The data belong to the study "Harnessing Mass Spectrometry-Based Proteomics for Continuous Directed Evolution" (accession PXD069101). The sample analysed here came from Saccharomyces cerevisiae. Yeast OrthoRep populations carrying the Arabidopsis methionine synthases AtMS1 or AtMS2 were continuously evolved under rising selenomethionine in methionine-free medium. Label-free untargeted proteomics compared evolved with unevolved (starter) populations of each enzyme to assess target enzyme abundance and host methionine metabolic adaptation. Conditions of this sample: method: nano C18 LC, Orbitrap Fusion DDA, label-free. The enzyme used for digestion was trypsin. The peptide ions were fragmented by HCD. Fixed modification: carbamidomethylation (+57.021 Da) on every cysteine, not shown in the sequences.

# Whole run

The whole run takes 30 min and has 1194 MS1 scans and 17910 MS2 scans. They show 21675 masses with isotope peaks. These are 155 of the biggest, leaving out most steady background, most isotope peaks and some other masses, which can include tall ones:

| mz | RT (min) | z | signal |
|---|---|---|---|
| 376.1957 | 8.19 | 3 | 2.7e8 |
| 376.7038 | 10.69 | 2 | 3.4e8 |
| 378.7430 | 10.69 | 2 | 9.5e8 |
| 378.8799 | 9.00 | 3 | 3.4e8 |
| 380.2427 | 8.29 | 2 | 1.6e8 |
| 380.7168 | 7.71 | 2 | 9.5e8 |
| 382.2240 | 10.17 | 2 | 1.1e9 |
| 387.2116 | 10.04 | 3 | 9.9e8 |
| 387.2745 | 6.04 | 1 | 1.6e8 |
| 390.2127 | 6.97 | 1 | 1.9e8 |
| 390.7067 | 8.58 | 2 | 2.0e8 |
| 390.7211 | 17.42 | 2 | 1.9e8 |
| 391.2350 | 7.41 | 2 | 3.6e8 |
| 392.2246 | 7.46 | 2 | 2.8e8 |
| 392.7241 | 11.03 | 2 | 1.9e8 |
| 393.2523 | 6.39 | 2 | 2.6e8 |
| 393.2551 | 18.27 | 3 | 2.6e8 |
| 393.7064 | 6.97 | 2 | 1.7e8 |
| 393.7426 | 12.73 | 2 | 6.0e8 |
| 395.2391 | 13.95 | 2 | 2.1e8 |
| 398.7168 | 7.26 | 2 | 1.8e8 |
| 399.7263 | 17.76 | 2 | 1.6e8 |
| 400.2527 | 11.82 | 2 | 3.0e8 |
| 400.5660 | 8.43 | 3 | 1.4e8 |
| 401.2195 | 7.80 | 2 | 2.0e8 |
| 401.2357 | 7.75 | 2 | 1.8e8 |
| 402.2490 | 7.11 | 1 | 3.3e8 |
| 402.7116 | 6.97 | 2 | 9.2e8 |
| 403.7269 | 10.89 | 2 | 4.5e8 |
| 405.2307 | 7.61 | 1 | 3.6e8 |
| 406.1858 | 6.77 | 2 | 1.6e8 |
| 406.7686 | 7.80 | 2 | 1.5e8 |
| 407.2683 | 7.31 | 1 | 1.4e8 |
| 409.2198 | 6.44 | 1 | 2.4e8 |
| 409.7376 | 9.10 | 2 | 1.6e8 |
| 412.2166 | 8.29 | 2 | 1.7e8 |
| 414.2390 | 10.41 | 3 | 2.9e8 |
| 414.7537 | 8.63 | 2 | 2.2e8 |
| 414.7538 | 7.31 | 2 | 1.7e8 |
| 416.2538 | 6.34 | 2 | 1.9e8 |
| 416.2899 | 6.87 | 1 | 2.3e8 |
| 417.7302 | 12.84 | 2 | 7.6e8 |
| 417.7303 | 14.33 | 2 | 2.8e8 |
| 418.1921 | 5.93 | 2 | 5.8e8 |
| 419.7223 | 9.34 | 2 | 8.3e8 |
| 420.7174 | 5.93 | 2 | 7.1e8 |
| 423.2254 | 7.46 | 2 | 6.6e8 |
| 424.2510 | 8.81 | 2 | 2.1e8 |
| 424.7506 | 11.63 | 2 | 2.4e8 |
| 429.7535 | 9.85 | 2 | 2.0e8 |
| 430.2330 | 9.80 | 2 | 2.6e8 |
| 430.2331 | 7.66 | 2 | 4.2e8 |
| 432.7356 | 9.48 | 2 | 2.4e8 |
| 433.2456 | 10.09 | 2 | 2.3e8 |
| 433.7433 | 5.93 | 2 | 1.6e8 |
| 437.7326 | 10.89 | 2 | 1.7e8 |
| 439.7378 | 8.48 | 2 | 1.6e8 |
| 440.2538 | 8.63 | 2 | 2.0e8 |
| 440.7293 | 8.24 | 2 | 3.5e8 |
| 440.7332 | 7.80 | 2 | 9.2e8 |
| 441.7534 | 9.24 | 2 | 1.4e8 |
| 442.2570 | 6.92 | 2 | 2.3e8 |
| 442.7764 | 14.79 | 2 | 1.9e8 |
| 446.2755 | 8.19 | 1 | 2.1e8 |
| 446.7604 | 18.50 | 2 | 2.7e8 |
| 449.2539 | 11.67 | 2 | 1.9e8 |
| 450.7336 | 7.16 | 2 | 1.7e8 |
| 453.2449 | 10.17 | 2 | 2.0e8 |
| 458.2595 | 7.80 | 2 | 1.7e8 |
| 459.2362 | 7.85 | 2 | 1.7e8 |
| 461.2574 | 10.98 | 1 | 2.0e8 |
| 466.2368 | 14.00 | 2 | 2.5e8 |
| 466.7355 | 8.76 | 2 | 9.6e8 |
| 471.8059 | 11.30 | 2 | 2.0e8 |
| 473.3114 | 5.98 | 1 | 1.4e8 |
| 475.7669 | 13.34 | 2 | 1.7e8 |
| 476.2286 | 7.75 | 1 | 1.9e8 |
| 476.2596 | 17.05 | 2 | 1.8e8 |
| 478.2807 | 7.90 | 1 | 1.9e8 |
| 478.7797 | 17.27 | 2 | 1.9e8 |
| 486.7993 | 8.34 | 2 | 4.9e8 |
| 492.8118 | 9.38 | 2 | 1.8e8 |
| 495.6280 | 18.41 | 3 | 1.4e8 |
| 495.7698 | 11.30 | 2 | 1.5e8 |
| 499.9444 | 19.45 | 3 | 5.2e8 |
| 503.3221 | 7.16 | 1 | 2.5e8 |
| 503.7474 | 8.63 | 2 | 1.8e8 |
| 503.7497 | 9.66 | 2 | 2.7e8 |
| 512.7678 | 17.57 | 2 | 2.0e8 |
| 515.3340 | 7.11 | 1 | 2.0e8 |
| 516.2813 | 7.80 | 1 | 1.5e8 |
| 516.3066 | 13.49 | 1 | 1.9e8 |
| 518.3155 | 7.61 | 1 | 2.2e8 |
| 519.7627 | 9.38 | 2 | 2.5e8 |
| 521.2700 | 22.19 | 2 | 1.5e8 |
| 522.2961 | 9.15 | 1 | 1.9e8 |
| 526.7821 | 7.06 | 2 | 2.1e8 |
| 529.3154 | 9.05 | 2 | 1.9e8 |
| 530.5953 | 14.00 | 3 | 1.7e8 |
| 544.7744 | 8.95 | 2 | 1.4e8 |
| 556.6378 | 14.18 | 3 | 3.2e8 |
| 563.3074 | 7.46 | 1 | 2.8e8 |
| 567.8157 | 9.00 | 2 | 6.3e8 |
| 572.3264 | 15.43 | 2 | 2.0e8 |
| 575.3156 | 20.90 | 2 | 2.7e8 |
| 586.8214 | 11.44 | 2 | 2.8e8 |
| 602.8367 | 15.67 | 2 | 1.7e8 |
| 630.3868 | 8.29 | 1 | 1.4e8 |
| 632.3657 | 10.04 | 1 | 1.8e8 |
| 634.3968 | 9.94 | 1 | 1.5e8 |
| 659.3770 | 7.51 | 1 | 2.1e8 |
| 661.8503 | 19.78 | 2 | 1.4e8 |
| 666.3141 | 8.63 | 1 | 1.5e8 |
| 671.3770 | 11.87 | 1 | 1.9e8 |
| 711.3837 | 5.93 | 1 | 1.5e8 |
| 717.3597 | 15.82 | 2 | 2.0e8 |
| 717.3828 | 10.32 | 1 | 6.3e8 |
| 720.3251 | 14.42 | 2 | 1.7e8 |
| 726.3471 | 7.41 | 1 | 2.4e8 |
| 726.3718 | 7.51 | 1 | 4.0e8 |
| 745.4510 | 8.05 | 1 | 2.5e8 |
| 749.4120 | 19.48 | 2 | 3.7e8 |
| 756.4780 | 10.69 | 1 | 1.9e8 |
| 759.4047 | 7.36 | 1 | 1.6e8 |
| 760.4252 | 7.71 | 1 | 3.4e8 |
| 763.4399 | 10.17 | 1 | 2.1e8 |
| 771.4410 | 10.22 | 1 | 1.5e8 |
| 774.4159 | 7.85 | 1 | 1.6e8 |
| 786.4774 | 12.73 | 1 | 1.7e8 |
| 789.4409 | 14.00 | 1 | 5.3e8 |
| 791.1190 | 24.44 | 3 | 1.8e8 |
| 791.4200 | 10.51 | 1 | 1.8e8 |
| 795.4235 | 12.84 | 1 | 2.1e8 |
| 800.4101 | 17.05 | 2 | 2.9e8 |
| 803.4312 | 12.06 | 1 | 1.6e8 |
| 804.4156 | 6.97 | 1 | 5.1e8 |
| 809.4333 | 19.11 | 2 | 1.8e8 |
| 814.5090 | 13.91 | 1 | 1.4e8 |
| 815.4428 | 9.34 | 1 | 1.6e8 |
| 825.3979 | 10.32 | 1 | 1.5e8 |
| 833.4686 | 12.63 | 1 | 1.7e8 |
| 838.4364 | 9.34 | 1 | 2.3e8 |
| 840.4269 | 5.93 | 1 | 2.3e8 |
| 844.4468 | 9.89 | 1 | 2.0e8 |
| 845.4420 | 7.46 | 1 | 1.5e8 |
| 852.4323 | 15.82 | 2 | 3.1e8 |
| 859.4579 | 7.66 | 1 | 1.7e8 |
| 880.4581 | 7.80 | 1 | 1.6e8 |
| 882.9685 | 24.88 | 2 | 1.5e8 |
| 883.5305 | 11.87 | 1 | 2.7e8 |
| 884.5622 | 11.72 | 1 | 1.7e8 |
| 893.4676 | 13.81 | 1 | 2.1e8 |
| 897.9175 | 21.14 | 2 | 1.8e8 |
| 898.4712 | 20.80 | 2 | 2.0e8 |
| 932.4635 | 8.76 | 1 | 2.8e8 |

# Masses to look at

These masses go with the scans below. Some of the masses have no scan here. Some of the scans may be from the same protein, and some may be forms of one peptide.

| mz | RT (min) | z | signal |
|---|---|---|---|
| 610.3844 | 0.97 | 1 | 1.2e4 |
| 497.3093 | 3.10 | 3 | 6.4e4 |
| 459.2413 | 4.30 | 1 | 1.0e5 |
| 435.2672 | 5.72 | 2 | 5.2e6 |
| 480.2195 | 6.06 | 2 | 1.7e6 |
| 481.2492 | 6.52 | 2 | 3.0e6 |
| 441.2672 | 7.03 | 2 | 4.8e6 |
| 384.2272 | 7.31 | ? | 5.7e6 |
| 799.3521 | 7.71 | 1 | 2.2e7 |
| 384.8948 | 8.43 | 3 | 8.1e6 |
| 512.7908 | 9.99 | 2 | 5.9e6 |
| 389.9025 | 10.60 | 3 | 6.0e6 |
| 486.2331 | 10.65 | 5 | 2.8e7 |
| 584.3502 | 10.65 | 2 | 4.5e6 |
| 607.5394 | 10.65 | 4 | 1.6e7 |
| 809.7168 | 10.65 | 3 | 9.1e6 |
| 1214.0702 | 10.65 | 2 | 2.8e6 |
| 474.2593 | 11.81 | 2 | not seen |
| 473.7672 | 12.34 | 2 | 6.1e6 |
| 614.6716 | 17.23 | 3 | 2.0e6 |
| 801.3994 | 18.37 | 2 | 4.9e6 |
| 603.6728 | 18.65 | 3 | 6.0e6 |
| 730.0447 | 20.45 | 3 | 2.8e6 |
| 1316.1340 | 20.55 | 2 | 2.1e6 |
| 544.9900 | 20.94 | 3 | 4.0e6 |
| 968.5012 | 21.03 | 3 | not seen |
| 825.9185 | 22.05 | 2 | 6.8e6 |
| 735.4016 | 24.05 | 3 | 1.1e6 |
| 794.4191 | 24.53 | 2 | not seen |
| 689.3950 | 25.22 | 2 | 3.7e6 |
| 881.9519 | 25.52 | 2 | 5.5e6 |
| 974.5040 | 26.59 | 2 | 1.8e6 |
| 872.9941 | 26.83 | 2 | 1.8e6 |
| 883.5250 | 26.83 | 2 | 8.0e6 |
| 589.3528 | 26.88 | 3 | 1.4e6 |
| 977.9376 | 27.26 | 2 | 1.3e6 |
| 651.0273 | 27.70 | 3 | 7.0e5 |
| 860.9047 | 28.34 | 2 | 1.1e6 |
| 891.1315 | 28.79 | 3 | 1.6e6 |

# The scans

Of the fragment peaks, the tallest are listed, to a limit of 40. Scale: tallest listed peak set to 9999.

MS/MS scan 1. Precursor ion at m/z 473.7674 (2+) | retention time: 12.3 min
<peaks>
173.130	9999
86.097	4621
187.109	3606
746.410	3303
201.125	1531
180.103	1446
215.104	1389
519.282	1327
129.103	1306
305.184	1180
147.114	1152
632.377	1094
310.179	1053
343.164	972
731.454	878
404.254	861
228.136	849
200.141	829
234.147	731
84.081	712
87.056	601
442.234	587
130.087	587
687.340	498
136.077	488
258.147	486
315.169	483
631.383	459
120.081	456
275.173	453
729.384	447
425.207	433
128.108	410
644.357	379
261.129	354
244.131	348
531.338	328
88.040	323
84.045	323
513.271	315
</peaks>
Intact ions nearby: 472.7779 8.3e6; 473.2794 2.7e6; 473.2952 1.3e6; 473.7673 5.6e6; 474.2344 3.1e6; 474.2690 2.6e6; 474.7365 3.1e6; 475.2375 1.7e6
What each peak is: 147.114 [y1], 234.147 [y2], 305.184 [y3], 404.254 [y4], 519.282 [y5], 746.410 [y7], 201.125 [b2], 315.169 [b3], 129.103 [y1-H2O], 130.087 [y1-NH3], 729.384 [y7-NH3], 173.130 [a2], 187.109 [int. DV-CO], 200.141 [int. IN-CO], 215.104 [int. DV], 228.136 [int. IN], 258.147 [int. VAS], 343.164 [int. NID], 442.234 [int. NIDV], 84.081 [Imm-K-NH3], 86.097 [Imm-L/I], 87.056 [Imm-N], 88.040 [Imm-D]
Shortlist: {"SINIDVASK": "99%"}
From: Sulfite reductase [NADPH] flavoprotein component (MET10, P39692)

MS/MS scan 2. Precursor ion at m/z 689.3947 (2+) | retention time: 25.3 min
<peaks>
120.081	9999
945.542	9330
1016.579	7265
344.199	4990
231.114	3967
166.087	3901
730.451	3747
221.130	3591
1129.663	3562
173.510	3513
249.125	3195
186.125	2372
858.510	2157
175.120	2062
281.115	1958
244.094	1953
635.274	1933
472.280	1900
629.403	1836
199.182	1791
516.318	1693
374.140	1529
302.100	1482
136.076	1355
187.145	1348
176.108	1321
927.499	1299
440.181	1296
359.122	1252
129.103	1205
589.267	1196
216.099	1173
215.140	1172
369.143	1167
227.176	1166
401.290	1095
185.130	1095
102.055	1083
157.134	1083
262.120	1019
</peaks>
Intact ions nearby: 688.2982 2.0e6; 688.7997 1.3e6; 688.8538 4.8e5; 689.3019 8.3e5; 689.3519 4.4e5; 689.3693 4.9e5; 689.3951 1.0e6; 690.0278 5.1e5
What each peak is: 175.120 [y1], 401.290 [y3], 516.318 [y4], 629.403 [y5], 730.451 [y6], 858.510 [y7], 945.542 [y8], 1016.579 [y9], 1129.663 [y10], 249.125 [b2], 231.114 [b2-H2O], 344.199 [b3-H2O], 221.130 [a2], 157.134 [int. LA-CO], 185.130 [int. LA], 187.145 [int. TL-CO], 199.182 [int. LL-CO], 215.140 [int. TL], 216.099 [int. SQ], 227.176 [int. LL], 120.081 [Imm-F]
Shortlist: {"FTLASQTIDLLR": "99%"}
From: Peroxisomal protein 2 (PXP2, P47148)

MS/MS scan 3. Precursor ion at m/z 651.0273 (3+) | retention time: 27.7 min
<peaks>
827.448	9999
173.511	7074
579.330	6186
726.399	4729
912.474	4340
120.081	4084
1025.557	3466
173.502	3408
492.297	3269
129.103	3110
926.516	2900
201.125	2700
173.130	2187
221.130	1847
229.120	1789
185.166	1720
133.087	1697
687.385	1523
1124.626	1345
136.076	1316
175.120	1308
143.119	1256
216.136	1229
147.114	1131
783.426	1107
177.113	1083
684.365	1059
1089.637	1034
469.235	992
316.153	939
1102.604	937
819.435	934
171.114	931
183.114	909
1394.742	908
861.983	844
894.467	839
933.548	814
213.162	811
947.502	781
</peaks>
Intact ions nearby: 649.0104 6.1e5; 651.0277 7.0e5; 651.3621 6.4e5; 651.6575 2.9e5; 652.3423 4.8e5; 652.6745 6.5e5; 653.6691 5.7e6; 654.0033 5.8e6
What each peak is: 175.120 [y1], 492.297 [y4], 579.330 [y5], 726.399 [y6], 827.448 [y7], 926.516 [y8], 1394.742 [y12], 861.983 [y15++], 229.120 [b2], 783.426 [b7], 912.474 [b8], 1025.557 [b9], 1124.626 [b10], 894.467 [b8-H2O], 201.125 [a2], 185.166 [int. IV-CO], 213.162 [int. IV], 216.136 [int. SK], 316.153 [int. DIS], 469.235 [int. PEEI], 120.081 [Imm-F]
Shortlist: {"LDISKPEEIVTFSGFLR": "99%"}
From: NADPH-dependent 1-acyldihydroxyacetone phosphate reductase (AYR1, P40471)

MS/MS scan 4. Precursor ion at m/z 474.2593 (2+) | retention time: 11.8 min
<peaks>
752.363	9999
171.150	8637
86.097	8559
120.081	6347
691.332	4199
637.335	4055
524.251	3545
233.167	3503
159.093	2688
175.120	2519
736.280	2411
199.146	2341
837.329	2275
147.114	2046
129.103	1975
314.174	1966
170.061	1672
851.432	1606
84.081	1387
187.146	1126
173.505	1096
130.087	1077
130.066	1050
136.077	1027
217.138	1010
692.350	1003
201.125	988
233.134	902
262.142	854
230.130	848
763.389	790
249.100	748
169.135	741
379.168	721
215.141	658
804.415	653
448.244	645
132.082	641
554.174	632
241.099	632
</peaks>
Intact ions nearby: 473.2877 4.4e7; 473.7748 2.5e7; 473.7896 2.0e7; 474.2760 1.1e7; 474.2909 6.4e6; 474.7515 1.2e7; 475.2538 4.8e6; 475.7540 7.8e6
What each peak is: nothing assigned
Shortlist: unassigned

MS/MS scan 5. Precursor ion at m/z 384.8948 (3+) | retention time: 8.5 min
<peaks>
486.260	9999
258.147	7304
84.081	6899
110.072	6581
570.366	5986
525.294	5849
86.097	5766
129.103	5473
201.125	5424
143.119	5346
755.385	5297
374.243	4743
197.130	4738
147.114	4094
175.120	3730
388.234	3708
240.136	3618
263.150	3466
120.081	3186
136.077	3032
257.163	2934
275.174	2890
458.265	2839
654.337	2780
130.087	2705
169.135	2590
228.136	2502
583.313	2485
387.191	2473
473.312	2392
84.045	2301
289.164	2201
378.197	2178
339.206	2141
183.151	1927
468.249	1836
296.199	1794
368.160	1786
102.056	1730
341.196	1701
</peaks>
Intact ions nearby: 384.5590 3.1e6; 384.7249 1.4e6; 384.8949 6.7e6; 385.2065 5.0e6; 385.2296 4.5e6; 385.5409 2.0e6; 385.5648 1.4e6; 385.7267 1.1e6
What each peak is: 147.114 [y1], 275.174 [y2], 374.243 [y3], 473.312 [y4], 570.366 [y5], 258.147 [b2], 387.191 [b3], 486.260 [b4], 583.313 [b5], 129.103 [y1-H2O], 130.087 [y1-NH3], 257.163 [y2-H2O], 240.136 [b2-H2O], 468.249 [b4-H2O], 458.265 [a4], 296.199 [int. PVV], 84.045 [Imm-E-H2O], 84.081 [Imm-K-NH3], 102.056 [Imm-E]
Shortlist: {"KEEVPPVVQK": "99%"}
From: Vesicle-associated membrane protein-associated protein SCS2 (SCS2, P40075)
Likely interfering peptide: VEGITEHVNR (3+), giving 175.120 [y1], 289.164 [y2], 388.234 [y3], 525.294 [y4], 654.337 [y5], 755.385 [y6]

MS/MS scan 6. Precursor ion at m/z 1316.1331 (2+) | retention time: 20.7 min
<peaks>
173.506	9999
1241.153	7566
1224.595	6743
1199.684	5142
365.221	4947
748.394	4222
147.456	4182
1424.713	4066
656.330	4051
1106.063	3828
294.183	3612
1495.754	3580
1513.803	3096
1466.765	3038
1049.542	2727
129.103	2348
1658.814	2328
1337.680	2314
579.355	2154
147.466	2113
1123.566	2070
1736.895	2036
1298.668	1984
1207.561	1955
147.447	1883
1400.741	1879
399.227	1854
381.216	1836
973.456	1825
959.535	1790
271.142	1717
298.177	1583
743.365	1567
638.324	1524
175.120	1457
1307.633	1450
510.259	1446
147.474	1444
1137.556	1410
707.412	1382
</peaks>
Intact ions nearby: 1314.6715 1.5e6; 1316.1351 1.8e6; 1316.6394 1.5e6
What each peak is: 294.183 [y2], 365.221 [y3], 579.355 [y5], 707.412 [y6], 1137.556 [y10], 1224.595 [y11], 1337.680 [y12], 1424.713 [y13], 1495.754 [y14], 1658.814 [y15], 298.177 [b3], 399.227 [b4], 656.330 [b6], 743.365 [b7], 973.456 [b9], 1207.561 [b11], 129.103 [y1-H2O], 381.216 [b4-H2O], 510.259 [b5-H2O], 638.324 [b6-H2O]
Shortlist: {"SPLTEQSTEYASISNNSDQTIAFK": "99%"}
From: Vesicle-associated membrane protein-associated protein SCS2 (SCS2, P40075)

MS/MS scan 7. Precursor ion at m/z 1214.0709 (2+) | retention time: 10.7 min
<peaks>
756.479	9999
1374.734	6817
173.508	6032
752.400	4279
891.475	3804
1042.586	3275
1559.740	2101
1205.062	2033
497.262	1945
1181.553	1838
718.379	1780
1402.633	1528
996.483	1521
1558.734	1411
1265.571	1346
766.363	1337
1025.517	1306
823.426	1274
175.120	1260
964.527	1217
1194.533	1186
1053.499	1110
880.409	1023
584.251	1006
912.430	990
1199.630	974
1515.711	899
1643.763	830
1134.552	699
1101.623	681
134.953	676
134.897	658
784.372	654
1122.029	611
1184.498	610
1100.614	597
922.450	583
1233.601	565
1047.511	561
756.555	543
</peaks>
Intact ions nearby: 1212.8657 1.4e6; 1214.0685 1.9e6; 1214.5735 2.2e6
What each peak is: 175.120 [y1], 497.262 [y4], 766.363 [y7], 880.409 [y8], 1194.533 [y11], 1265.571 [y12], 1402.633 [y13], 1515.711 [y14], 1643.763 [y15], 922.450 [y17++], 1053.499 [y19++], 1122.029 [y20++], 584.251 [b5], 784.372 [b7], 912.430 [b8], 1025.517 [b9], 1233.601 [b11], 1205.062 [p-H2O++]
Shortlist: {"PSHFDTVQLHAGQENPGDNAHR": "99%"}
From: Homocysteine/cysteine synthase (MET17, P06106)

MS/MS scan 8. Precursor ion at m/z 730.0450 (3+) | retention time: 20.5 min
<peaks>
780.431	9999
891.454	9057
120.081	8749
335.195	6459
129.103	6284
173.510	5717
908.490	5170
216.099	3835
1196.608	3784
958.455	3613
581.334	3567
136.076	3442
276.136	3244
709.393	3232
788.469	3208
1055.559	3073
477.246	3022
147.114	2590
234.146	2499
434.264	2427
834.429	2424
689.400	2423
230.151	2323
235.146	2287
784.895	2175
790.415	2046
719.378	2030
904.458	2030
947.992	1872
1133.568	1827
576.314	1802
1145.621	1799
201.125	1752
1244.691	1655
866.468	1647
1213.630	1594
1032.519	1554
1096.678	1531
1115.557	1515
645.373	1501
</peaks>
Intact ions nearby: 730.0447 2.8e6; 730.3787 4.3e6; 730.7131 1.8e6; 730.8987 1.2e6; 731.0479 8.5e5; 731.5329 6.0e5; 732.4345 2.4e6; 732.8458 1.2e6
What each peak is: 147.114 [y1], 234.146 [y2], 335.195 [y3], 434.264 [y4], 581.334 [y5], 709.393 [y6], 780.431 [y7], 908.490 [y8], 1055.559 [y9], 1213.630 [y11], 230.151 [b2], 719.378 [b6], 790.415 [b7], 904.458 [b8], 1032.519 [b10], 1133.568 [b11], 129.103 [y1-H2O], 1196.608 [y11-NH3], 1115.557 [b11-H2O], 201.125 [int. VT], 276.136 [int. FQ], 120.081 [Imm-F]
Shortlist: {"TKFDNLANAGTFQAQFVTSK": "99%"}
From: Sulfite reductase [NADPH] flavoprotein component (MET10, P39692)

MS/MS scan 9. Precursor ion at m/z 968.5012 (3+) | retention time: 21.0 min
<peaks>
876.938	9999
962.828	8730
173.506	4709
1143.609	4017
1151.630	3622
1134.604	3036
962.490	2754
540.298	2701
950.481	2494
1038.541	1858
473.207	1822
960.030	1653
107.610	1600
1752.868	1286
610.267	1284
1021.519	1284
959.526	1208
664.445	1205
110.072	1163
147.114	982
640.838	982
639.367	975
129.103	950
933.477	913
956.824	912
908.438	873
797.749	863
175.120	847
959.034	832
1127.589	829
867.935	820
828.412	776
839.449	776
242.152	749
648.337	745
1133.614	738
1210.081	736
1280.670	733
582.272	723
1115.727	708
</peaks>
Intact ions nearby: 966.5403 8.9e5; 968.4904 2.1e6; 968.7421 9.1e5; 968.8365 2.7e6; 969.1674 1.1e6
What each peak is: 147.114 [y1], 648.337 [y7], 1143.609 [y12], 1280.670 [y13], 640.838 [y13++], 828.412 [y16++], 1752.868 [y17], 876.938 [y17++], 933.477 [y18++], 1127.589 [y22++], 242.152 [b2], 1038.541 [b10], 1151.630 [b11], 129.103 [y1-H2O], 867.935 [y17-H2O++], 908.438 [b9-NH3], 1021.519 [b10-NH3], 1133.614 [b11-H2O], 1134.604 [b11-NH3], 962.490 [p-H2O+++], 962.828 [p-NH3+++], 473.207 [int. PPYD], 610.267 [int. PPYDH], 110.072 [Imm-H]
Shortlist: {"QLAAEHGFALIPPYDHPDVIAGQGTSAK": "90%"}
From: L-threo-3-hydroxyaspartate ammonia-lyase (SRY1, P36007)

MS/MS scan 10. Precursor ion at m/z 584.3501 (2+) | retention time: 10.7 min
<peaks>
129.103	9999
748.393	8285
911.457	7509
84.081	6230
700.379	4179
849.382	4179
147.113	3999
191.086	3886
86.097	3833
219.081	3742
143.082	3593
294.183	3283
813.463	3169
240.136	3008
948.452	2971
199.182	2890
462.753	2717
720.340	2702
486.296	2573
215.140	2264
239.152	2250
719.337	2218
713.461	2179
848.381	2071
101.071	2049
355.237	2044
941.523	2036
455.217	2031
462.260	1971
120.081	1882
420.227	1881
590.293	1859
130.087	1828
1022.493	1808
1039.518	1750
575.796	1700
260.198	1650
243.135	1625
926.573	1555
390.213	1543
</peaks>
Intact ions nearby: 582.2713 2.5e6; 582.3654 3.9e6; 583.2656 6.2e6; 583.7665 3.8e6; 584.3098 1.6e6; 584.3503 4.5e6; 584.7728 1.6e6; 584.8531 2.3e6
What each peak is: 147.113 [y1], 700.379 [y6], 813.463 [y7], 941.523 [y8], 355.237 [b3], 129.103 [y1-H2O], 130.087 [y1-NH3], 462.260 [y8-H2O++], 462.753 [y8-NH3++], 199.182 [a2], 84.081 [Imm-K-NH3], 86.097 [Imm-L/I], 101.071 [Imm-Q]
Shortlist: {"LLQLGENRPK": "90%"}
From: Hydroxymethylpyrimidine/phosphomethylpyrimidine kinase THI20 (THI20, Q08224) (or a close relative)
Likely interfering peptide: KQYPVEEFK (2+), giving 294.183 [y2], 420.227 [b3], 748.393 [y6], 911.457 [y7], 1039.518 [y8]

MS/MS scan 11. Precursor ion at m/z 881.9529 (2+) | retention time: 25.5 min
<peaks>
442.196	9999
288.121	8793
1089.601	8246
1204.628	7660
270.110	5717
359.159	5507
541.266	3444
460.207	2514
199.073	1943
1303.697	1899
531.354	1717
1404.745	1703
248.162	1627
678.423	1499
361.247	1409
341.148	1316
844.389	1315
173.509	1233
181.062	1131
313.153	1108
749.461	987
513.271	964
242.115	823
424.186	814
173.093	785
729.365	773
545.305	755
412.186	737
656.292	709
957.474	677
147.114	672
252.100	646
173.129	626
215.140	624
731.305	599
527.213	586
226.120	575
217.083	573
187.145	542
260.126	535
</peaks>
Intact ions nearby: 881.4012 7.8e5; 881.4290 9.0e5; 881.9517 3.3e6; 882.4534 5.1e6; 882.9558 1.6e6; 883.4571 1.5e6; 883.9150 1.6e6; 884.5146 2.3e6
What each peak is: 147.114 [y1], 248.162 [y2], 361.247 [y3], 531.354 [y5], 678.423 [y6], 749.461 [y7], 1089.601 [y10], 545.305 [y10++], 1204.628 [y11], 1303.697 [y12], 1404.745 [y13], 217.083 [b2], 288.121 [b3], 359.159 [b4], 460.207 [b5], 199.073 [b2-H2O], 270.110 [b3-H2O], 341.148 [b4-H2O], 442.196 [b5-H2O], 541.266 [b6-H2O], 656.292 [b7-H2O], 260.126 [a3], 173.093 [int. AT], 187.145 [int. IT-CO], 215.140 [int. IT], 412.186 [int. PNEA]
Shortlist: {"(+42.01)-SSAATVDPNEAFGLITK": "99%"}
From: Tyrosine--tRNA ligase, cytoplasmic (TYS1, P36421)

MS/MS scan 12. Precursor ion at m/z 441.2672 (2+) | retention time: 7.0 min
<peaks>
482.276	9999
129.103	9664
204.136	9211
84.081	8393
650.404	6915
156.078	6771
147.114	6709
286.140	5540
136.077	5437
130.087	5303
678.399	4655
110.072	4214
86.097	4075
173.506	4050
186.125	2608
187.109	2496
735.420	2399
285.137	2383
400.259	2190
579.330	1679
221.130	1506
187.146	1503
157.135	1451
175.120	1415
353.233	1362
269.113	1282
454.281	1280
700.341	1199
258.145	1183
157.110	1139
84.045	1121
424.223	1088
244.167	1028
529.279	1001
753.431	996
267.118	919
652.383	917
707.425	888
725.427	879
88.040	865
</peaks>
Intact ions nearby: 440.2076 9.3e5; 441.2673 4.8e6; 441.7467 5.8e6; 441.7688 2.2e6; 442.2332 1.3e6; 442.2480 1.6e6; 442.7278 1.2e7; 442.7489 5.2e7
What each peak is: 147.114 [y1], 204.136 [y2], 400.259 [y4], 725.427 [y7], 353.233 [b3], 482.276 [b4], 579.330 [b5], 678.399 [b6], 735.420 [b7], 129.103 [y1-H2O], 130.087 [y1-NH3], 186.125 [y2-H2O], 187.109 [y2-NH3], 454.281 [a4], 650.404 [a6], 707.425 [a7], 84.045 [Imm-E-H2O], 84.081 [Imm-K-NH3]
Shortlist: {"RPVEPVGK": "99%"}
From: Zuotin (ZUO1, P32527)

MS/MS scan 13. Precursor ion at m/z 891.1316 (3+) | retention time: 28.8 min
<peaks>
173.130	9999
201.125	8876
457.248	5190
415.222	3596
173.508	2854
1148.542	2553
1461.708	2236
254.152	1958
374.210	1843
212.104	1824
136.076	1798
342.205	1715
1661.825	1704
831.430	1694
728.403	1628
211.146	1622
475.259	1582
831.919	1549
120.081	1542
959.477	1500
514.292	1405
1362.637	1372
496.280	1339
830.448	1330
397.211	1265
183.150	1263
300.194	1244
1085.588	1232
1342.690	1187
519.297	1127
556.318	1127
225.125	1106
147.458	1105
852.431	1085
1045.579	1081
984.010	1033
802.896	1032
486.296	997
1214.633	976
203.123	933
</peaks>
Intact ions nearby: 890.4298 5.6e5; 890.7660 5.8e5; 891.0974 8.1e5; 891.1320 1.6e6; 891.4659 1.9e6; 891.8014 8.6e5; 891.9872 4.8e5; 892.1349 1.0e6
What each peak is: 201.125 [b2], 300.194 [b3], 415.222 [b4], 514.292 [b5], 1661.825 [b16], 397.211 [b4-H2O], 496.280 [b5-H2O], 173.130 [a2], 486.296 [a5], 183.150 [int. PI-CO], 211.146 [int. PI], 212.104 [int. NP], 374.210 [int. PIY], 475.259 [int. PIYT], 120.081 [Imm-F], 136.076 [Imm-Y]
Shortlist: {"TVVDVSADTTNPHNPIPIYTVATVF": "60%"}
From: Saccharopine dehydrogenase [NAD(+), L-lysine-forming] (LYS1, P38998), if the peptide is right

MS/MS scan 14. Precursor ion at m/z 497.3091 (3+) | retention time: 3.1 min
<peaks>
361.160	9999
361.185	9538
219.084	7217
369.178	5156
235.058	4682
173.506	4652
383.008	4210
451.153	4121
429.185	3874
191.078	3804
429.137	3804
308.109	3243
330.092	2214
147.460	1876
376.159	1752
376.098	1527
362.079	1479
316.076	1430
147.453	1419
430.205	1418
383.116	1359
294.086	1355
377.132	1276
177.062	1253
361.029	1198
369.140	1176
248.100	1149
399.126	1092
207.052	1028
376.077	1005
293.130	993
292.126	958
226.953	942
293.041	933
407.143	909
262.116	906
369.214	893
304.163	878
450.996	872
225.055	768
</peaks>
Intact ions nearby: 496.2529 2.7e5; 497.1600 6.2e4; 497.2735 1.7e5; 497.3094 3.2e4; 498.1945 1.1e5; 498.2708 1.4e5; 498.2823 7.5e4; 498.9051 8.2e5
What each peak is: nothing assigned
Shortlist: unassigned

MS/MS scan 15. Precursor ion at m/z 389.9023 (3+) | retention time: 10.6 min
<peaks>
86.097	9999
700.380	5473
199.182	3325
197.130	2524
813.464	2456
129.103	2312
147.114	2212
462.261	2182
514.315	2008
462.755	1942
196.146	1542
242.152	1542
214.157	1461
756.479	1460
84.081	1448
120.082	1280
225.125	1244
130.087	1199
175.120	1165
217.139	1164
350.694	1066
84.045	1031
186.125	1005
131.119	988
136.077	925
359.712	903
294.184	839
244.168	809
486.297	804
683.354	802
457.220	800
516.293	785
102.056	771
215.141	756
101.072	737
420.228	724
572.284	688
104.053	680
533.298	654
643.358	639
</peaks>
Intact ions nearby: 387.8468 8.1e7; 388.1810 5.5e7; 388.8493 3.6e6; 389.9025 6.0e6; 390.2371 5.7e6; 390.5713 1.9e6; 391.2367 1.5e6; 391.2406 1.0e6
The same neutral mass as scan 10, in a different charge state and at about the same time. The peaks in common include scan 10's y1, y6 and y7.
What each peak is: 147.114 [y1], 244.168 [y2], 514.315 [y4], 643.358 [y5], 700.380 [y6], 350.694 [y6++], 813.464 [y7], 129.103 [y1-H2O], 130.087 [y1-NH3], 683.354 [y6-NH3], 462.261 [y8-H2O++], 462.755 [y8-NH3++], 199.182 [a2], 214.157 [int. LQ-CO], 242.152 [int. LQ], 457.220 [int. GENR], 84.045 [Imm-E-H2O], 84.081 [Imm-K-NH3], 86.097 [Imm-L/I], 101.072 [Imm-Q], 102.056 [Imm-E]
Shortlist: {"LLQLGENRPK": "95%", "LQLLGENRPK": "5%"}
From: Hydroxymethylpyrimidine/phosphomethylpyrimidine kinase THI20 (THI20, Q08224) (or a close relative)

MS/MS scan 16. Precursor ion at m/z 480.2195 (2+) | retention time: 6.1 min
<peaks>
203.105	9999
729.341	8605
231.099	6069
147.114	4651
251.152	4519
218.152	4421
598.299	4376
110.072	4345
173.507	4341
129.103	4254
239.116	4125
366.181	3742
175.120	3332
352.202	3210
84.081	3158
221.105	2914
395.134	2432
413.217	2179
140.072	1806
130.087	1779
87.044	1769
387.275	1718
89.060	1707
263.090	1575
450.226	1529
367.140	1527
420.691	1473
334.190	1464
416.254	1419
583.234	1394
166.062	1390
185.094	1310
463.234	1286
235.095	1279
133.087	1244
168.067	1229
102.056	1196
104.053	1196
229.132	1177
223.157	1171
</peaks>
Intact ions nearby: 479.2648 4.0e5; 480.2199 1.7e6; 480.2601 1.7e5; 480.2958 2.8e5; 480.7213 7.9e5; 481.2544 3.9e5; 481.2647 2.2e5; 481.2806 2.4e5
What each peak is: 147.114 [y1], 413.217 [y3], 598.299 [y5], 729.341 [y6], 231.099 [b2], 129.103 [y1-H2O], 130.087 [y1-NH3], 420.691 [y7-H2O++], 203.105 [a2], 84.081 [Imm-K-NH3], 102.056 [Imm-E], 104.053 [Imm-M], 110.072 [Imm-H]
Shortlist: {"TEMGQHEK": "95%"}
From: Hydroxymethylpyrimidine/phosphomethylpyrimidine kinase THI20 (THI20, Q08224)

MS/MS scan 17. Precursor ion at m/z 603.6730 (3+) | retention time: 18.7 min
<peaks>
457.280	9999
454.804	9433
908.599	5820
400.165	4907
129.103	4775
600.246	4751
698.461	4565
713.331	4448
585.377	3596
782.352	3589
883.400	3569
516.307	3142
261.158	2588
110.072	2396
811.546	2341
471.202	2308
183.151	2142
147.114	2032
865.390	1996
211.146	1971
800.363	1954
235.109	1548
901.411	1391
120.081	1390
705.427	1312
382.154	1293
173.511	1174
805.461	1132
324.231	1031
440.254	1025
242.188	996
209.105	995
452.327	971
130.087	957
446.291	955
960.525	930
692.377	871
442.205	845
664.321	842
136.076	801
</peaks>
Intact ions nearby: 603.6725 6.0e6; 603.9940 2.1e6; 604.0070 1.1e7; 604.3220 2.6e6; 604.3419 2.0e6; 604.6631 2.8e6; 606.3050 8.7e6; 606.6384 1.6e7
What each peak is: 147.114 [y1], 261.158 [y2], 457.280 [y4], 585.377 [y5], 698.461 [y6], 811.546 [y7], 908.599 [y8], 454.804 [y8++], 705.427 [y13++], 516.307 [y14+++], 400.165 [b3], 471.202 [b4], 600.246 [b5], 713.331 [b6], 800.363 [b7], 901.411 [b8], 129.103 [y1-H2O], 130.087 [y1-NH3], 440.254 [y4-NH3], 446.291 [y8-NH3++], 382.154 [b3-H2O], 782.352 [b7-H2O], 883.400 [b8-H2O], 442.205 [b8-H2O++], 235.109 [a2], 183.151 [int. PL-CO], 209.105 [int. HA], 211.146 [int. PL], 242.188 [int. LK], 324.231 [int. PLL], 452.327 [int. PLLK], 110.072 [Imm-H], 120.081 [Imm-F]
Shortlist: {"DFHAELSTPLLKPVNK": "99%"}
From: Homocitrate synthase, mitochondrial (LYS21, Q12122)

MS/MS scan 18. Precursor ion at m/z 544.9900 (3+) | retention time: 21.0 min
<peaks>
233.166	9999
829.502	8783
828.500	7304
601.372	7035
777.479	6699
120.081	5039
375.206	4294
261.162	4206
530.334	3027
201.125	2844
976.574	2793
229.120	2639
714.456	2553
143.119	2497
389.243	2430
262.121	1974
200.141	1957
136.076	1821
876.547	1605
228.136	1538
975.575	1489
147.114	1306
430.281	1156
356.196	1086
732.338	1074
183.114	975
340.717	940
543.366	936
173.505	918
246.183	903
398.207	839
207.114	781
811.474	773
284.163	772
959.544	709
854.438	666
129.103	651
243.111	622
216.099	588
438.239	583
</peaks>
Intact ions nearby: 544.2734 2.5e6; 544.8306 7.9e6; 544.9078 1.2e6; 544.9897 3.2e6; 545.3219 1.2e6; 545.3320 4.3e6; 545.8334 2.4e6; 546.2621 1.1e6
What each peak is: 430.281 [y4], 543.366 [y5], 340.717 [y6++], 777.479 [y7], 389.243 [y7++], 876.547 [y8], 229.120 [b2], 438.239 [b4-H2O], 201.125 [a2]
Shortlist: {"IDLNTTVVPHIVVGR": "90%"}
From: Phosphoacetylglucosamine mutase (PCM1, P38628)

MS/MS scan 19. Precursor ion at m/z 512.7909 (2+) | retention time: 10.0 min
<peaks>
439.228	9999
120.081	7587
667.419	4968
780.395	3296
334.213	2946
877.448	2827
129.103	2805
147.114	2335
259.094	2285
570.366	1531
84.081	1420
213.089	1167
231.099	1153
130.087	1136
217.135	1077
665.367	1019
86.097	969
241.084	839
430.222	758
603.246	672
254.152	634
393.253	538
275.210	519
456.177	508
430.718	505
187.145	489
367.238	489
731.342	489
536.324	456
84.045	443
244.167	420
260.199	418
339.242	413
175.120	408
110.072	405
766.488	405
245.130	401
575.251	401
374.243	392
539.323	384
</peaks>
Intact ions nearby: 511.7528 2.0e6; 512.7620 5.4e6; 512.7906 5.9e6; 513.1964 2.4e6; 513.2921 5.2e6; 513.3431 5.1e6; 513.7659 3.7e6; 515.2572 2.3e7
Against scan 5, the neutral mass is about 128.10 Da lighter. Recurring here: that scan's y1, y3 and y5. Shifted by that mass: scan 5's b3 to 259.094 (b2 here).
What each peak is: 147.114 [y1], 374.243 [y3], 570.366 [y5], 667.419 [y6], 334.213 [y6++], 766.488 [y7], 259.094 [b2], 129.103 [y1-H2O], 130.087 [y1-NH3], 241.084 [b2-H2O], 231.099 [a2], 393.253 [int. VPPV], 84.045 [Imm-E-H2O], 84.081 [Imm-K-NH3]
Shortlist: {"EEVPPVVQK": "99%"}
From: Vesicle-associated membrane protein-associated protein SCS2 (SCS2, P40075)

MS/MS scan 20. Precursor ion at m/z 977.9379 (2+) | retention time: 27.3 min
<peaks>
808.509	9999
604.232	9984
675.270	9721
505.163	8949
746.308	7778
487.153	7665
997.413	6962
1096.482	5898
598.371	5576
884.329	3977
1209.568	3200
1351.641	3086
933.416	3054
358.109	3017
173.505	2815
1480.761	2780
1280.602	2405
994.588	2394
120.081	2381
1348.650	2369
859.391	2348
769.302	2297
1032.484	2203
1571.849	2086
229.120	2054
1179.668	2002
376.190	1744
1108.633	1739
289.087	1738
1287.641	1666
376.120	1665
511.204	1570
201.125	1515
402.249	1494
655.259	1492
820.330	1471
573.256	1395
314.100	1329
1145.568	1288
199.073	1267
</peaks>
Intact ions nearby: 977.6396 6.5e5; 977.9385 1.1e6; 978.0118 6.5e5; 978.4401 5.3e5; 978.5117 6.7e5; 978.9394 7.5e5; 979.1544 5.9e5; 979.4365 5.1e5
What each peak is: 511.204 [y4], 655.259 [y6], 769.302 [y7], 884.329 [y8], 997.413 [y9], 1096.482 [y10], 1209.568 [y11], 1280.602 [y12], 1351.641 [y13], 289.087 [b2], 376.120 [b3], 505.163 [b4], 604.232 [b5], 675.270 [b6], 746.308 [b7], 859.391 [b8], 820.330 [y8-CH4SO], 933.416 [y9-CH4SO], 1032.484 [y10-CH4SO], 1145.568 [y11-CH4SO], 1287.641 [y13-CH4SO], 358.109 [b3-H2O], 487.153 [b4-H2O], 201.125 [int. EV-CO], 229.120 [int. EV]
Shortlist: {"(+42.01)-MDSEVAALVIDNGSGM(+15.99)CK": "99%"}
From: Actin (ACT1, P60010)

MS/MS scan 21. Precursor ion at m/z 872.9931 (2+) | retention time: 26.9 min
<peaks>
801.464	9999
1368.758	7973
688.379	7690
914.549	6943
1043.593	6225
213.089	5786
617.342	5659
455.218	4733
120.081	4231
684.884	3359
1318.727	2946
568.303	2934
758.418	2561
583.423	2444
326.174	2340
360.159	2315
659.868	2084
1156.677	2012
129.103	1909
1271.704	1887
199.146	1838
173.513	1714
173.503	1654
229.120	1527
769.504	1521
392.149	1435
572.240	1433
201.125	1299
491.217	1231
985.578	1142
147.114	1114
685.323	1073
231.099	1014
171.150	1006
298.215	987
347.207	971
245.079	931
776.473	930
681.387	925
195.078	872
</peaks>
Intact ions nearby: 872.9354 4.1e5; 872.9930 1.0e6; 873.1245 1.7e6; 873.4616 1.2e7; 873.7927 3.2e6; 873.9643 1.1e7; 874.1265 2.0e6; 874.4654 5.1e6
What each peak is: 147.114 [y1], 776.473 [y8], 1318.727 [y13], 659.868 [y13++], 199.146 [b2], 298.215 [b3], 129.103 [y1-H2O], 171.150 [a2], 120.081 [Imm-F]
Shortlist: {"VVVEPTACLGFAGALLK": "90%"}
From: L-threo-3-hydroxyaspartate ammonia-lyase (SRY1, P36007)

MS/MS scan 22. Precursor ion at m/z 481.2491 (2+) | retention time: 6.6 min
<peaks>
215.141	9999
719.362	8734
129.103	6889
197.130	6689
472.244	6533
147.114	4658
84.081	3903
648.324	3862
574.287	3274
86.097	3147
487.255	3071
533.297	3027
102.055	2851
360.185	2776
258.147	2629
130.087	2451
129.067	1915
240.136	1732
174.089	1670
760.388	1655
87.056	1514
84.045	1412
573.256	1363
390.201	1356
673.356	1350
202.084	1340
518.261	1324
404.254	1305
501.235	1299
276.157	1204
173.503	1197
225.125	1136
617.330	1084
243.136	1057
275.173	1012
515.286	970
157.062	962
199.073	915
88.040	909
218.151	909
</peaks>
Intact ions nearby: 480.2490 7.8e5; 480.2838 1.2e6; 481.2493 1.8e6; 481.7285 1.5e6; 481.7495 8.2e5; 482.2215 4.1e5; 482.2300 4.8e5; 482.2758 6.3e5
What each peak is: 147.114 [y1], 276.157 [y2], 404.254 [y3], 533.297 [y4], 648.324 [y5], 719.362 [y6], 360.185 [y6++], 243.136 [b2], 129.103 [y1-H2O], 130.087 [y1-NH3], 258.147 [y2-H2O], 515.286 [y4-H2O], 225.125 [b2-H2O], 102.055 [a1], 215.141 [a2], 472.244 [p-H2O++], 84.045 [Imm-E-H2O], 84.081 [Imm-K-NH3], 86.097 [Imm-L/I], 88.040 [Imm-D]
Shortlist: {"EIADEKEK": "99%"}
From: Glucose-signaling factor 2 (GSF2, Q04697)
Likely interfering peptide: NSSVSPNEK (2+), giving 202.084 [b2], 390.201 [y3], 487.255 [y4], 574.287 [y5], 673.356 [y6], 760.388 [y7]

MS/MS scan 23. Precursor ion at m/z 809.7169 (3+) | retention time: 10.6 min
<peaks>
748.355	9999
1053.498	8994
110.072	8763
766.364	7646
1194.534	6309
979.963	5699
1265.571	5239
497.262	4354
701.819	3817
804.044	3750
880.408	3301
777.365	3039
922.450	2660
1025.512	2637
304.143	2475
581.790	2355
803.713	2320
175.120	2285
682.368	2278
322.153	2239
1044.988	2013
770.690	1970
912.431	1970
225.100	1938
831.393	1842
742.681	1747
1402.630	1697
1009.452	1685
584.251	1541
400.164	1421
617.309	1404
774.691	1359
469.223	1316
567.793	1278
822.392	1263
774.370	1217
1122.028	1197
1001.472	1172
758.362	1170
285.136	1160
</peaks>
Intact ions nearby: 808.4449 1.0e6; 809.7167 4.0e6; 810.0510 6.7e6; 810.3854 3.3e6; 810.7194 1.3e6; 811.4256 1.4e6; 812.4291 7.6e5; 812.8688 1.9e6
Same neutral mass as scan 7, at another charge and at about the same time. Recurring here: scan 7's y7, y8, y11, y12, y13, y17++, y19++ and y20++.
What each peak is: 175.120 [y1], 497.262 [y4], 766.364 [y7], 880.408 [y8], 1009.452 [y9], 1194.534 [y11], 1265.571 [y12], 1402.630 [y13], 701.819 [y13++], 758.362 [y14++], 822.392 [y15++], 922.450 [y17++], 979.963 [y18++], 1053.498 [y19++], 1122.028 [y20++], 777.365 [y21+++], 322.153 [b3], 469.223 [b4], 584.251 [b5], 912.431 [b8], 1025.512 [b9], 581.790 [b10++], 617.309 [b11++], 774.370 [b14++], 831.393 [b15++], 748.355 [y7-H2O], 1044.988 [y19-NH3++], 304.143 [b3-H2O], 803.713 [p-H2O+++], 804.044 [p-NH3+++], 225.100 [int. SH], 285.136 [int. HF], 400.164 [int. HFD], 110.072 [Imm-H]
Shortlist: {"PSHFDTVQLHAGQENPGDNAHR": "99%"}
From: Homocysteine/cysteine synthase (MET17, P06106)

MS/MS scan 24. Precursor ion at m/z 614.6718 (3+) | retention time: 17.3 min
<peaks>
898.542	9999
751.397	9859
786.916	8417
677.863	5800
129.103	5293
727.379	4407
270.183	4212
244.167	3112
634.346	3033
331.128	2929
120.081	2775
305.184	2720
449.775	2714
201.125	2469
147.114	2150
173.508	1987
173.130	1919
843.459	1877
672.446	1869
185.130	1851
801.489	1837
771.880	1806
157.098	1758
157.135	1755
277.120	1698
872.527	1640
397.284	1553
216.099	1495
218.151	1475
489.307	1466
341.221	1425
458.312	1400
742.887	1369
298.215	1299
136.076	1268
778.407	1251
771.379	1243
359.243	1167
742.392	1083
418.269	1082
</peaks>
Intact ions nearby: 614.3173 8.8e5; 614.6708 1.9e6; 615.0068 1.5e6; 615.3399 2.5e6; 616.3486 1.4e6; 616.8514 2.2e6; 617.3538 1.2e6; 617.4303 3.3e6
What each peak is: 147.114 [y1], 218.151 [y2], 305.184 [y3], 418.269 [y4], 489.307 [y5], 801.489 [y8], 872.527 [y9], 634.346 [y13++], 677.863 [y14++], 751.397 [y15++], 786.916 [y16++], 843.459 [y17++], 157.098 [b2], 270.183 [b3], 341.221 [b4], 201.125 [y2-NH3], 742.392 [y15-H2O++], 742.887 [y15-NH3++], 778.407 [y16-NH3++], 129.103 [a2], 157.135 [int. IA-CO], 185.130 [int. IA], 298.215 [int. IAL], 120.081 [Imm-F]
Shortlist: {"GVIAFSSGNHAQAIALSAK": "99%"}
From: L-threo-3-hydroxyaspartate ammonia-lyase (SRY1, P36007)

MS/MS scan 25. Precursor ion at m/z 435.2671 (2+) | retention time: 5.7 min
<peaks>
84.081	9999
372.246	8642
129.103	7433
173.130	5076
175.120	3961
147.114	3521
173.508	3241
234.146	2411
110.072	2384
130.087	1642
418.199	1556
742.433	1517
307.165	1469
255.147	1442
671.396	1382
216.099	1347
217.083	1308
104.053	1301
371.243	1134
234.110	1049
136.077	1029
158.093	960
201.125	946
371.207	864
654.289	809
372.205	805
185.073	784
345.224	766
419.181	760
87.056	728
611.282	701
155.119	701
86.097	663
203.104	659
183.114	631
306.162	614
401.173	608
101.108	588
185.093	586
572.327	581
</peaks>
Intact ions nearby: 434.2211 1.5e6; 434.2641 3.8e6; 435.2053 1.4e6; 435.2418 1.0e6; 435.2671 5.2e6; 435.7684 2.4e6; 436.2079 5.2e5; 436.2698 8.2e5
What each peak is: 147.114 [y1], 234.146 [y2], 371.207 [y3], 129.103 [y1-H2O], 130.087 [y1-NH3], 183.114 [b2-NH3], 101.108 [a1], 84.081 [Imm-K-NH3], 110.072 [Imm-H]
Shortlist: {"KAVTVHSK": "90%"}
From: Large ribosomal subunit protein eL19A (RPL19A, P0CX82)

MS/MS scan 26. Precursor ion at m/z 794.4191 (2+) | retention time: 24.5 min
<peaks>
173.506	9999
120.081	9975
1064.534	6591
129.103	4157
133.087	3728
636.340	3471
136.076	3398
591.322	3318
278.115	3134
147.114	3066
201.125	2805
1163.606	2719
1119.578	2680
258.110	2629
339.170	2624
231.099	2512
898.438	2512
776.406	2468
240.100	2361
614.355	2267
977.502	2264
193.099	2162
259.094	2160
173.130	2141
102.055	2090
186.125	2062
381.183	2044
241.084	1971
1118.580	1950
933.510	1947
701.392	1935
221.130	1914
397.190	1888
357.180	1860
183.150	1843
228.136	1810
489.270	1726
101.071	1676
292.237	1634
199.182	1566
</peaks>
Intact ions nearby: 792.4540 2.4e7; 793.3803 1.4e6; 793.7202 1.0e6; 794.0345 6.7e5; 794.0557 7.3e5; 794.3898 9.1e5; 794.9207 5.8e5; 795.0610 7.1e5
What each peak is: 147.114 [y1], 489.270 [y4], 1118.580 [y10], 258.110 [b2], 357.180 [b3], 129.103 [y1-H2O], 240.100 [b2-H2O], 241.084 [b2-NH3], 339.170 [b3-H2O], 102.055 [a1], 101.071 [Imm-Q], 1119.578 [y10 13C]
Shortlist: {"EQVLNDVTSILNDK": "90%"}
From: tRNA (uracil(54)-C(5))-methyltransferase (TRM2, P33753)

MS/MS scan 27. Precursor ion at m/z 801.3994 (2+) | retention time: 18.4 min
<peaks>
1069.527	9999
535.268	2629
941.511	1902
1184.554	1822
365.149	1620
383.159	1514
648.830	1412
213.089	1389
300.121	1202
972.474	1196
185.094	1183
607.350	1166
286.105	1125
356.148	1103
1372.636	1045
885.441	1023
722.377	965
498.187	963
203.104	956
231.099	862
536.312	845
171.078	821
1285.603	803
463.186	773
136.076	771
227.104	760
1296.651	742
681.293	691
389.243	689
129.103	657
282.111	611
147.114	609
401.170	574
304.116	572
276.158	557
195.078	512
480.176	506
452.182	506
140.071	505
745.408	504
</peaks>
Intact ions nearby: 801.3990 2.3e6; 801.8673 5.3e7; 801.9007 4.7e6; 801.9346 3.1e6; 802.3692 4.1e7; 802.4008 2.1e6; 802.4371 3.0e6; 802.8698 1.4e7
What each peak is: 147.114 [y1], 941.511 [y9], 1296.651 [y12], 648.830 [y12++], 129.103 [y1-H2O]
Shortlist: {"GFTPEEPDGLNNALK": "60%"}
From: Malate dehydrogenase, mitochondrial (MDH1, P17505), if the peptide is right
Likely interfering peptide: ETSTDPSYDAFLEK (2+), giving 231.099 [b2], 276.158 [y2], 536.312 [y4], 885.441 [y7], 972.474 [y8], 1069.527 [y9], 1184.554 [y10], 1285.603 [y11]

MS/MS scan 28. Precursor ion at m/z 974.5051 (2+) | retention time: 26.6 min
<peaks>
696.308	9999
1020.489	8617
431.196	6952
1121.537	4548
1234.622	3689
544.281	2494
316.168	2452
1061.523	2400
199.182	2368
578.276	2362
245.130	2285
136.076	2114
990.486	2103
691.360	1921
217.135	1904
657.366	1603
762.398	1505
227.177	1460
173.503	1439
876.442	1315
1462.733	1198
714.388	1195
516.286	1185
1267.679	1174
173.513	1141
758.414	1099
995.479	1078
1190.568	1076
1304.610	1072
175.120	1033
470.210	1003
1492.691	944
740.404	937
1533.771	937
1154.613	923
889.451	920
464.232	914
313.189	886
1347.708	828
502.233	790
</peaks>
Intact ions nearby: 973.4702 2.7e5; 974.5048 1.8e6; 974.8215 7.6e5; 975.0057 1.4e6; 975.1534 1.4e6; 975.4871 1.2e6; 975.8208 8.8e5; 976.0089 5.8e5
What each peak is: 470.210 [y3], 696.308 [y5], 1020.489 [y8], 1121.537 [y9], 1234.622 [y10], 1347.708 [y11], 1462.733 [y12], 1533.771 [y13], 889.451 [y15++], 714.388 [b7], 502.233 [y8-NH3++], 199.182 [int. IL-CO], 217.135 [int. PF-CO], 227.177 [int. IL], 245.130 [int. PF], 316.168 [int. APF], 431.196 [int. PFAD], 544.281 [int. PFADI], 657.366 [int. PFADIL], 136.076 [Imm-Y]
Shortlist: {"VAPFADILTPNIPECYK": "99%"}
From: Hydroxymethylpyrimidine/phosphomethylpyrimidine kinase THI20 (THI20, Q08224)

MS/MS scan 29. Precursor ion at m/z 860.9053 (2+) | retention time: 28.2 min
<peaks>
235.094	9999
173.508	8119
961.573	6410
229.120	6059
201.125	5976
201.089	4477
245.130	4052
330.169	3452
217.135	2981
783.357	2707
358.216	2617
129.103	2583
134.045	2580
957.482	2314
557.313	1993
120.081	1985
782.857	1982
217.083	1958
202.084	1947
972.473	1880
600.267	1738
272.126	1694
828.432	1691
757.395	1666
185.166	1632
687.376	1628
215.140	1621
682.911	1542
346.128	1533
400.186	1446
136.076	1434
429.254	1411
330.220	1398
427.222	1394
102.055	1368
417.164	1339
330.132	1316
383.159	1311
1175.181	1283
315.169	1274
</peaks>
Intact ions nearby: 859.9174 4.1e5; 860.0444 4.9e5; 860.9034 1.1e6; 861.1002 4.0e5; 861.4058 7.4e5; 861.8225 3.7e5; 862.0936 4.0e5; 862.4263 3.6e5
What each peak is: 134.045 [y1], 235.094 [y2], 229.120 [b2], 330.169 [b3], 427.222 [b4], 687.376 [b6], 217.083 [y2-H2O], 346.128 [y3-H2O], 417.164 [y4-H2O], 201.125 [a2], 272.126 [int. AEA], 330.132 [int. EAE], 358.216 [int. PFI], 400.186 [int. AQAE], 429.254 [int. PFIA], 557.313 [int. PFIAQ], 102.055 [Imm-E], 120.081 [Imm-F]
Shortlist: {"DLTPFIAQAEAEAETD": "90%"}
From: Glycine--tRNA ligase 1, mitochondrial (GRS1, P38088)

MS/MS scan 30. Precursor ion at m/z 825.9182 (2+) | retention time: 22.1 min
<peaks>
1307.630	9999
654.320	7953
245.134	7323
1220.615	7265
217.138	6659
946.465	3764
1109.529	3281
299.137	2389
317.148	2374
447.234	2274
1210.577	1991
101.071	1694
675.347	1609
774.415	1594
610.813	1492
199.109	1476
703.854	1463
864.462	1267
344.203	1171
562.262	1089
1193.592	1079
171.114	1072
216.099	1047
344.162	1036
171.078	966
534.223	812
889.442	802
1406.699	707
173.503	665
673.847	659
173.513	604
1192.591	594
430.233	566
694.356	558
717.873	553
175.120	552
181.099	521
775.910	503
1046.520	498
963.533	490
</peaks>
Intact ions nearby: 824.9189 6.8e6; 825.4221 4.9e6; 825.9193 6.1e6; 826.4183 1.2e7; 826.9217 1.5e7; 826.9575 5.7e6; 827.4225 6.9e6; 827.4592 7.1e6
What each peak is: 175.120 [y1], 447.234 [y4], 562.262 [y5], 675.347 [y6], 774.415 [y7], 889.442 [y8], 946.465 [y9], 1109.529 [y10], 1210.577 [y11], 1307.630 [y12], 654.320 [y12++], 1406.699 [y13], 703.854 [y13++], 245.134 [b2], 344.203 [b3], 217.138 [a2], 171.114 [int. PT-CO], 181.099 [int. PT-H2O], 199.109 [int. PT], 534.223 [int. PTYGD]
Shortlist: {"MIVPTYGDVLDASNR": "99%"}
From: L-threo-3-hydroxyaspartate ammonia-lyase (SRY1, P36007)

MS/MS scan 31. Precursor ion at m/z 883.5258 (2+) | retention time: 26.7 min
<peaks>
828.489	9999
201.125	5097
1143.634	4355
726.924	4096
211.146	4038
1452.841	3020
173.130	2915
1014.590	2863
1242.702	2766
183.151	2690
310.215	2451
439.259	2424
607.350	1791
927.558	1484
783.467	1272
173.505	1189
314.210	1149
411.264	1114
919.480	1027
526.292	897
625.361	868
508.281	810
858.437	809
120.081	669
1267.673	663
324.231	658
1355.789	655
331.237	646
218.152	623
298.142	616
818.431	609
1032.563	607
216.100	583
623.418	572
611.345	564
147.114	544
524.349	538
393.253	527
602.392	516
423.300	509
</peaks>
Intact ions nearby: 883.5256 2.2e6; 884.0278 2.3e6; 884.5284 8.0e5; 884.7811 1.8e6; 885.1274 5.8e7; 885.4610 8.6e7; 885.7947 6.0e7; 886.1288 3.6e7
What each peak is: 147.114 [y1], 218.152 [y2], 331.237 [y3], 602.392 [y6], 828.489 [y8], 927.558 [y9], 1014.590 [y10], 1143.634 [y11], 1242.702 [y12], 1355.789 [y13], 1452.841 [y14], 726.924 [y14++], 783.467 [y15++], 201.125 [b2], 314.210 [b3], 411.264 [b4], 524.349 [b5], 623.418 [b6], 393.253 [b4-H2O], 173.130 [a2], 183.151 [int. LP-CO], 211.146 [int. LP], 298.142 [int. PEA], 310.215 [int. VLP], 324.231 [int. LPL], 423.300 [int. VLPL], 439.259 [int. PLVE], 526.292 [int. PLVES], 611.345 [int. PEASIL], 625.361 [int. PLVESV]
Shortlist: {"TVLPLVESVPEASILAK": "99%"}
From: Sulfite reductase [NADPH] flavoprotein component (MET10, P39692)

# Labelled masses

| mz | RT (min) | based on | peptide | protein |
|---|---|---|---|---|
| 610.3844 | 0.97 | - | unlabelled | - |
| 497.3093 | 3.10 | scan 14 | unlabelled | - |
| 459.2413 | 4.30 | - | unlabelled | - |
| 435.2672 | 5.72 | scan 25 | KAVTVHSK | RPL19A |
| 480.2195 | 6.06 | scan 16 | TEMGQHEK | THI20 |
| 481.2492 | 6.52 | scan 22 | EIADEKEK | GSF2 |
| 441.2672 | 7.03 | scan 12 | RPVEPVGK | ZUO1 |
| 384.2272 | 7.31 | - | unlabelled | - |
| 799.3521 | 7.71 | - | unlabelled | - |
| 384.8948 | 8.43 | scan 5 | KEEVPPVVQK | SCS2 |
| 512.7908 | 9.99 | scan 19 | EEVPPVVQK | SCS2 |
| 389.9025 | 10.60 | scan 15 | LLQLGENRPK | THI20 (or a close relative) |
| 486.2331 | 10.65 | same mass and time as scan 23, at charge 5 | PSHFDTVQLHAGQENPGDNAHR | MET17 |
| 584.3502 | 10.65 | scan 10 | LLQLGENRPK | THI20 (or a close relative) |
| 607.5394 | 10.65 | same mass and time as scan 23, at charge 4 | PSHFDTVQLHAGQENPGDNAHR | MET17 |
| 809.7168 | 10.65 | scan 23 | PSHFDTVQLHAGQENPGDNAHR | MET17 |
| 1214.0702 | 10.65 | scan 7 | PSHFDTVQLHAGQENPGDNAHR | MET17 |
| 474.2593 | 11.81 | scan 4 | unlabelled | - |
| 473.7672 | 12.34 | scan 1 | SINIDVASK | MET10 |
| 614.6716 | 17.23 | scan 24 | GVIAFSSGNHAQAIALSAK | SRY1 |
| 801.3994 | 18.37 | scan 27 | GFTPEEPDGLNNALK (uncertain) | MDH1, if the peptide is right |
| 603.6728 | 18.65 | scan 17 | DFHAELSTPLLKPVNK | LYS21 |
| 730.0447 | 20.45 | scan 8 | TKFDNLANAGTFQAQFVTSK | MET10 |
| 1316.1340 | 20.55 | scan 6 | SPLTEQSTEYASISNNSDQTIAFK | SCS2 |
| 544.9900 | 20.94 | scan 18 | IDLNTTVVPHIVVGR | PCM1 |
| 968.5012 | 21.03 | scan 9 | QLAAEHGFALIPPYDHPDVIAGQGTSAK | SRY1 |
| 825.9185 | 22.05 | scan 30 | MIVPTYGDVLDASNR | SRY1 |
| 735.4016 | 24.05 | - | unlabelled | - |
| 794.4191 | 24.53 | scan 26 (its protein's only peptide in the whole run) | EQVLNDVTSILNDK | TRM2 (rests on one peptide) |
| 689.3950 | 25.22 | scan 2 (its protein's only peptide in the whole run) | FTLASQTIDLLR | PXP2 (rests on one peptide) |
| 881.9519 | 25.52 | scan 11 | (+42.01)-SSAATVDPNEAFGLITK | TYS1 |
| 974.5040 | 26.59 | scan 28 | VAPFADILTPNIPECYK | THI20 |
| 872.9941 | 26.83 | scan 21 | VVVEPTACLGFAGALLK | SRY1 |
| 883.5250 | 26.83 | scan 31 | TVLPLVESVPEASILAK | MET10 |
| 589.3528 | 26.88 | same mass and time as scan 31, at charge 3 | TVLPLVESVPEASILAK | MET10 |
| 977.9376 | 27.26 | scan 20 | (+42.01)-MDSEVAALVIDNGSGM(+15.99)CK | ACT1 |
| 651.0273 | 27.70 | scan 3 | LDISKPEEIVTFSGFLR | AYR1 |
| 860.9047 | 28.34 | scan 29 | DLTPFIAQAEAEAETD | GRS1 |
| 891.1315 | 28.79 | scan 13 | TVVDVSADTTNPHNPIPIYTVATVF (uncertain) | LYS1, if the peptide is right |

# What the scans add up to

- Scans 1, 8 and 31: 3 peptides of Sulfite reductase [NADPH] flavoprotein component (MET10, P39692). These scans cover residues 196-212, 382-390 and 407-426 of its 1035 residues.
- Scans 5, 6 and 19: 3 peptides of Vesicle-associated membrane protein-associated protein SCS2 (SCS2, P40075). These scans cover residues 15-38 and 181-190 of its 244 residues.
- Scans 9, 21, 24 and 30: 4 peptides of L-threo-3-hydroxyaspartate ammonia-lyase (SRY1, P36007). These scans cover residues 1-15, 72-90, 135-162 and 274-290 of its 326 residues.
- Scans 10, 15, 16 and 28: 3 peptides of Hydroxymethylpyrimidine/phosphomethylpyrimidine kinase THI20 (THI20, Q08224). These scans cover residues 113-122, 150-166 and 412-419 of its 551 residues. 1 of the peptides could also come from a close relative.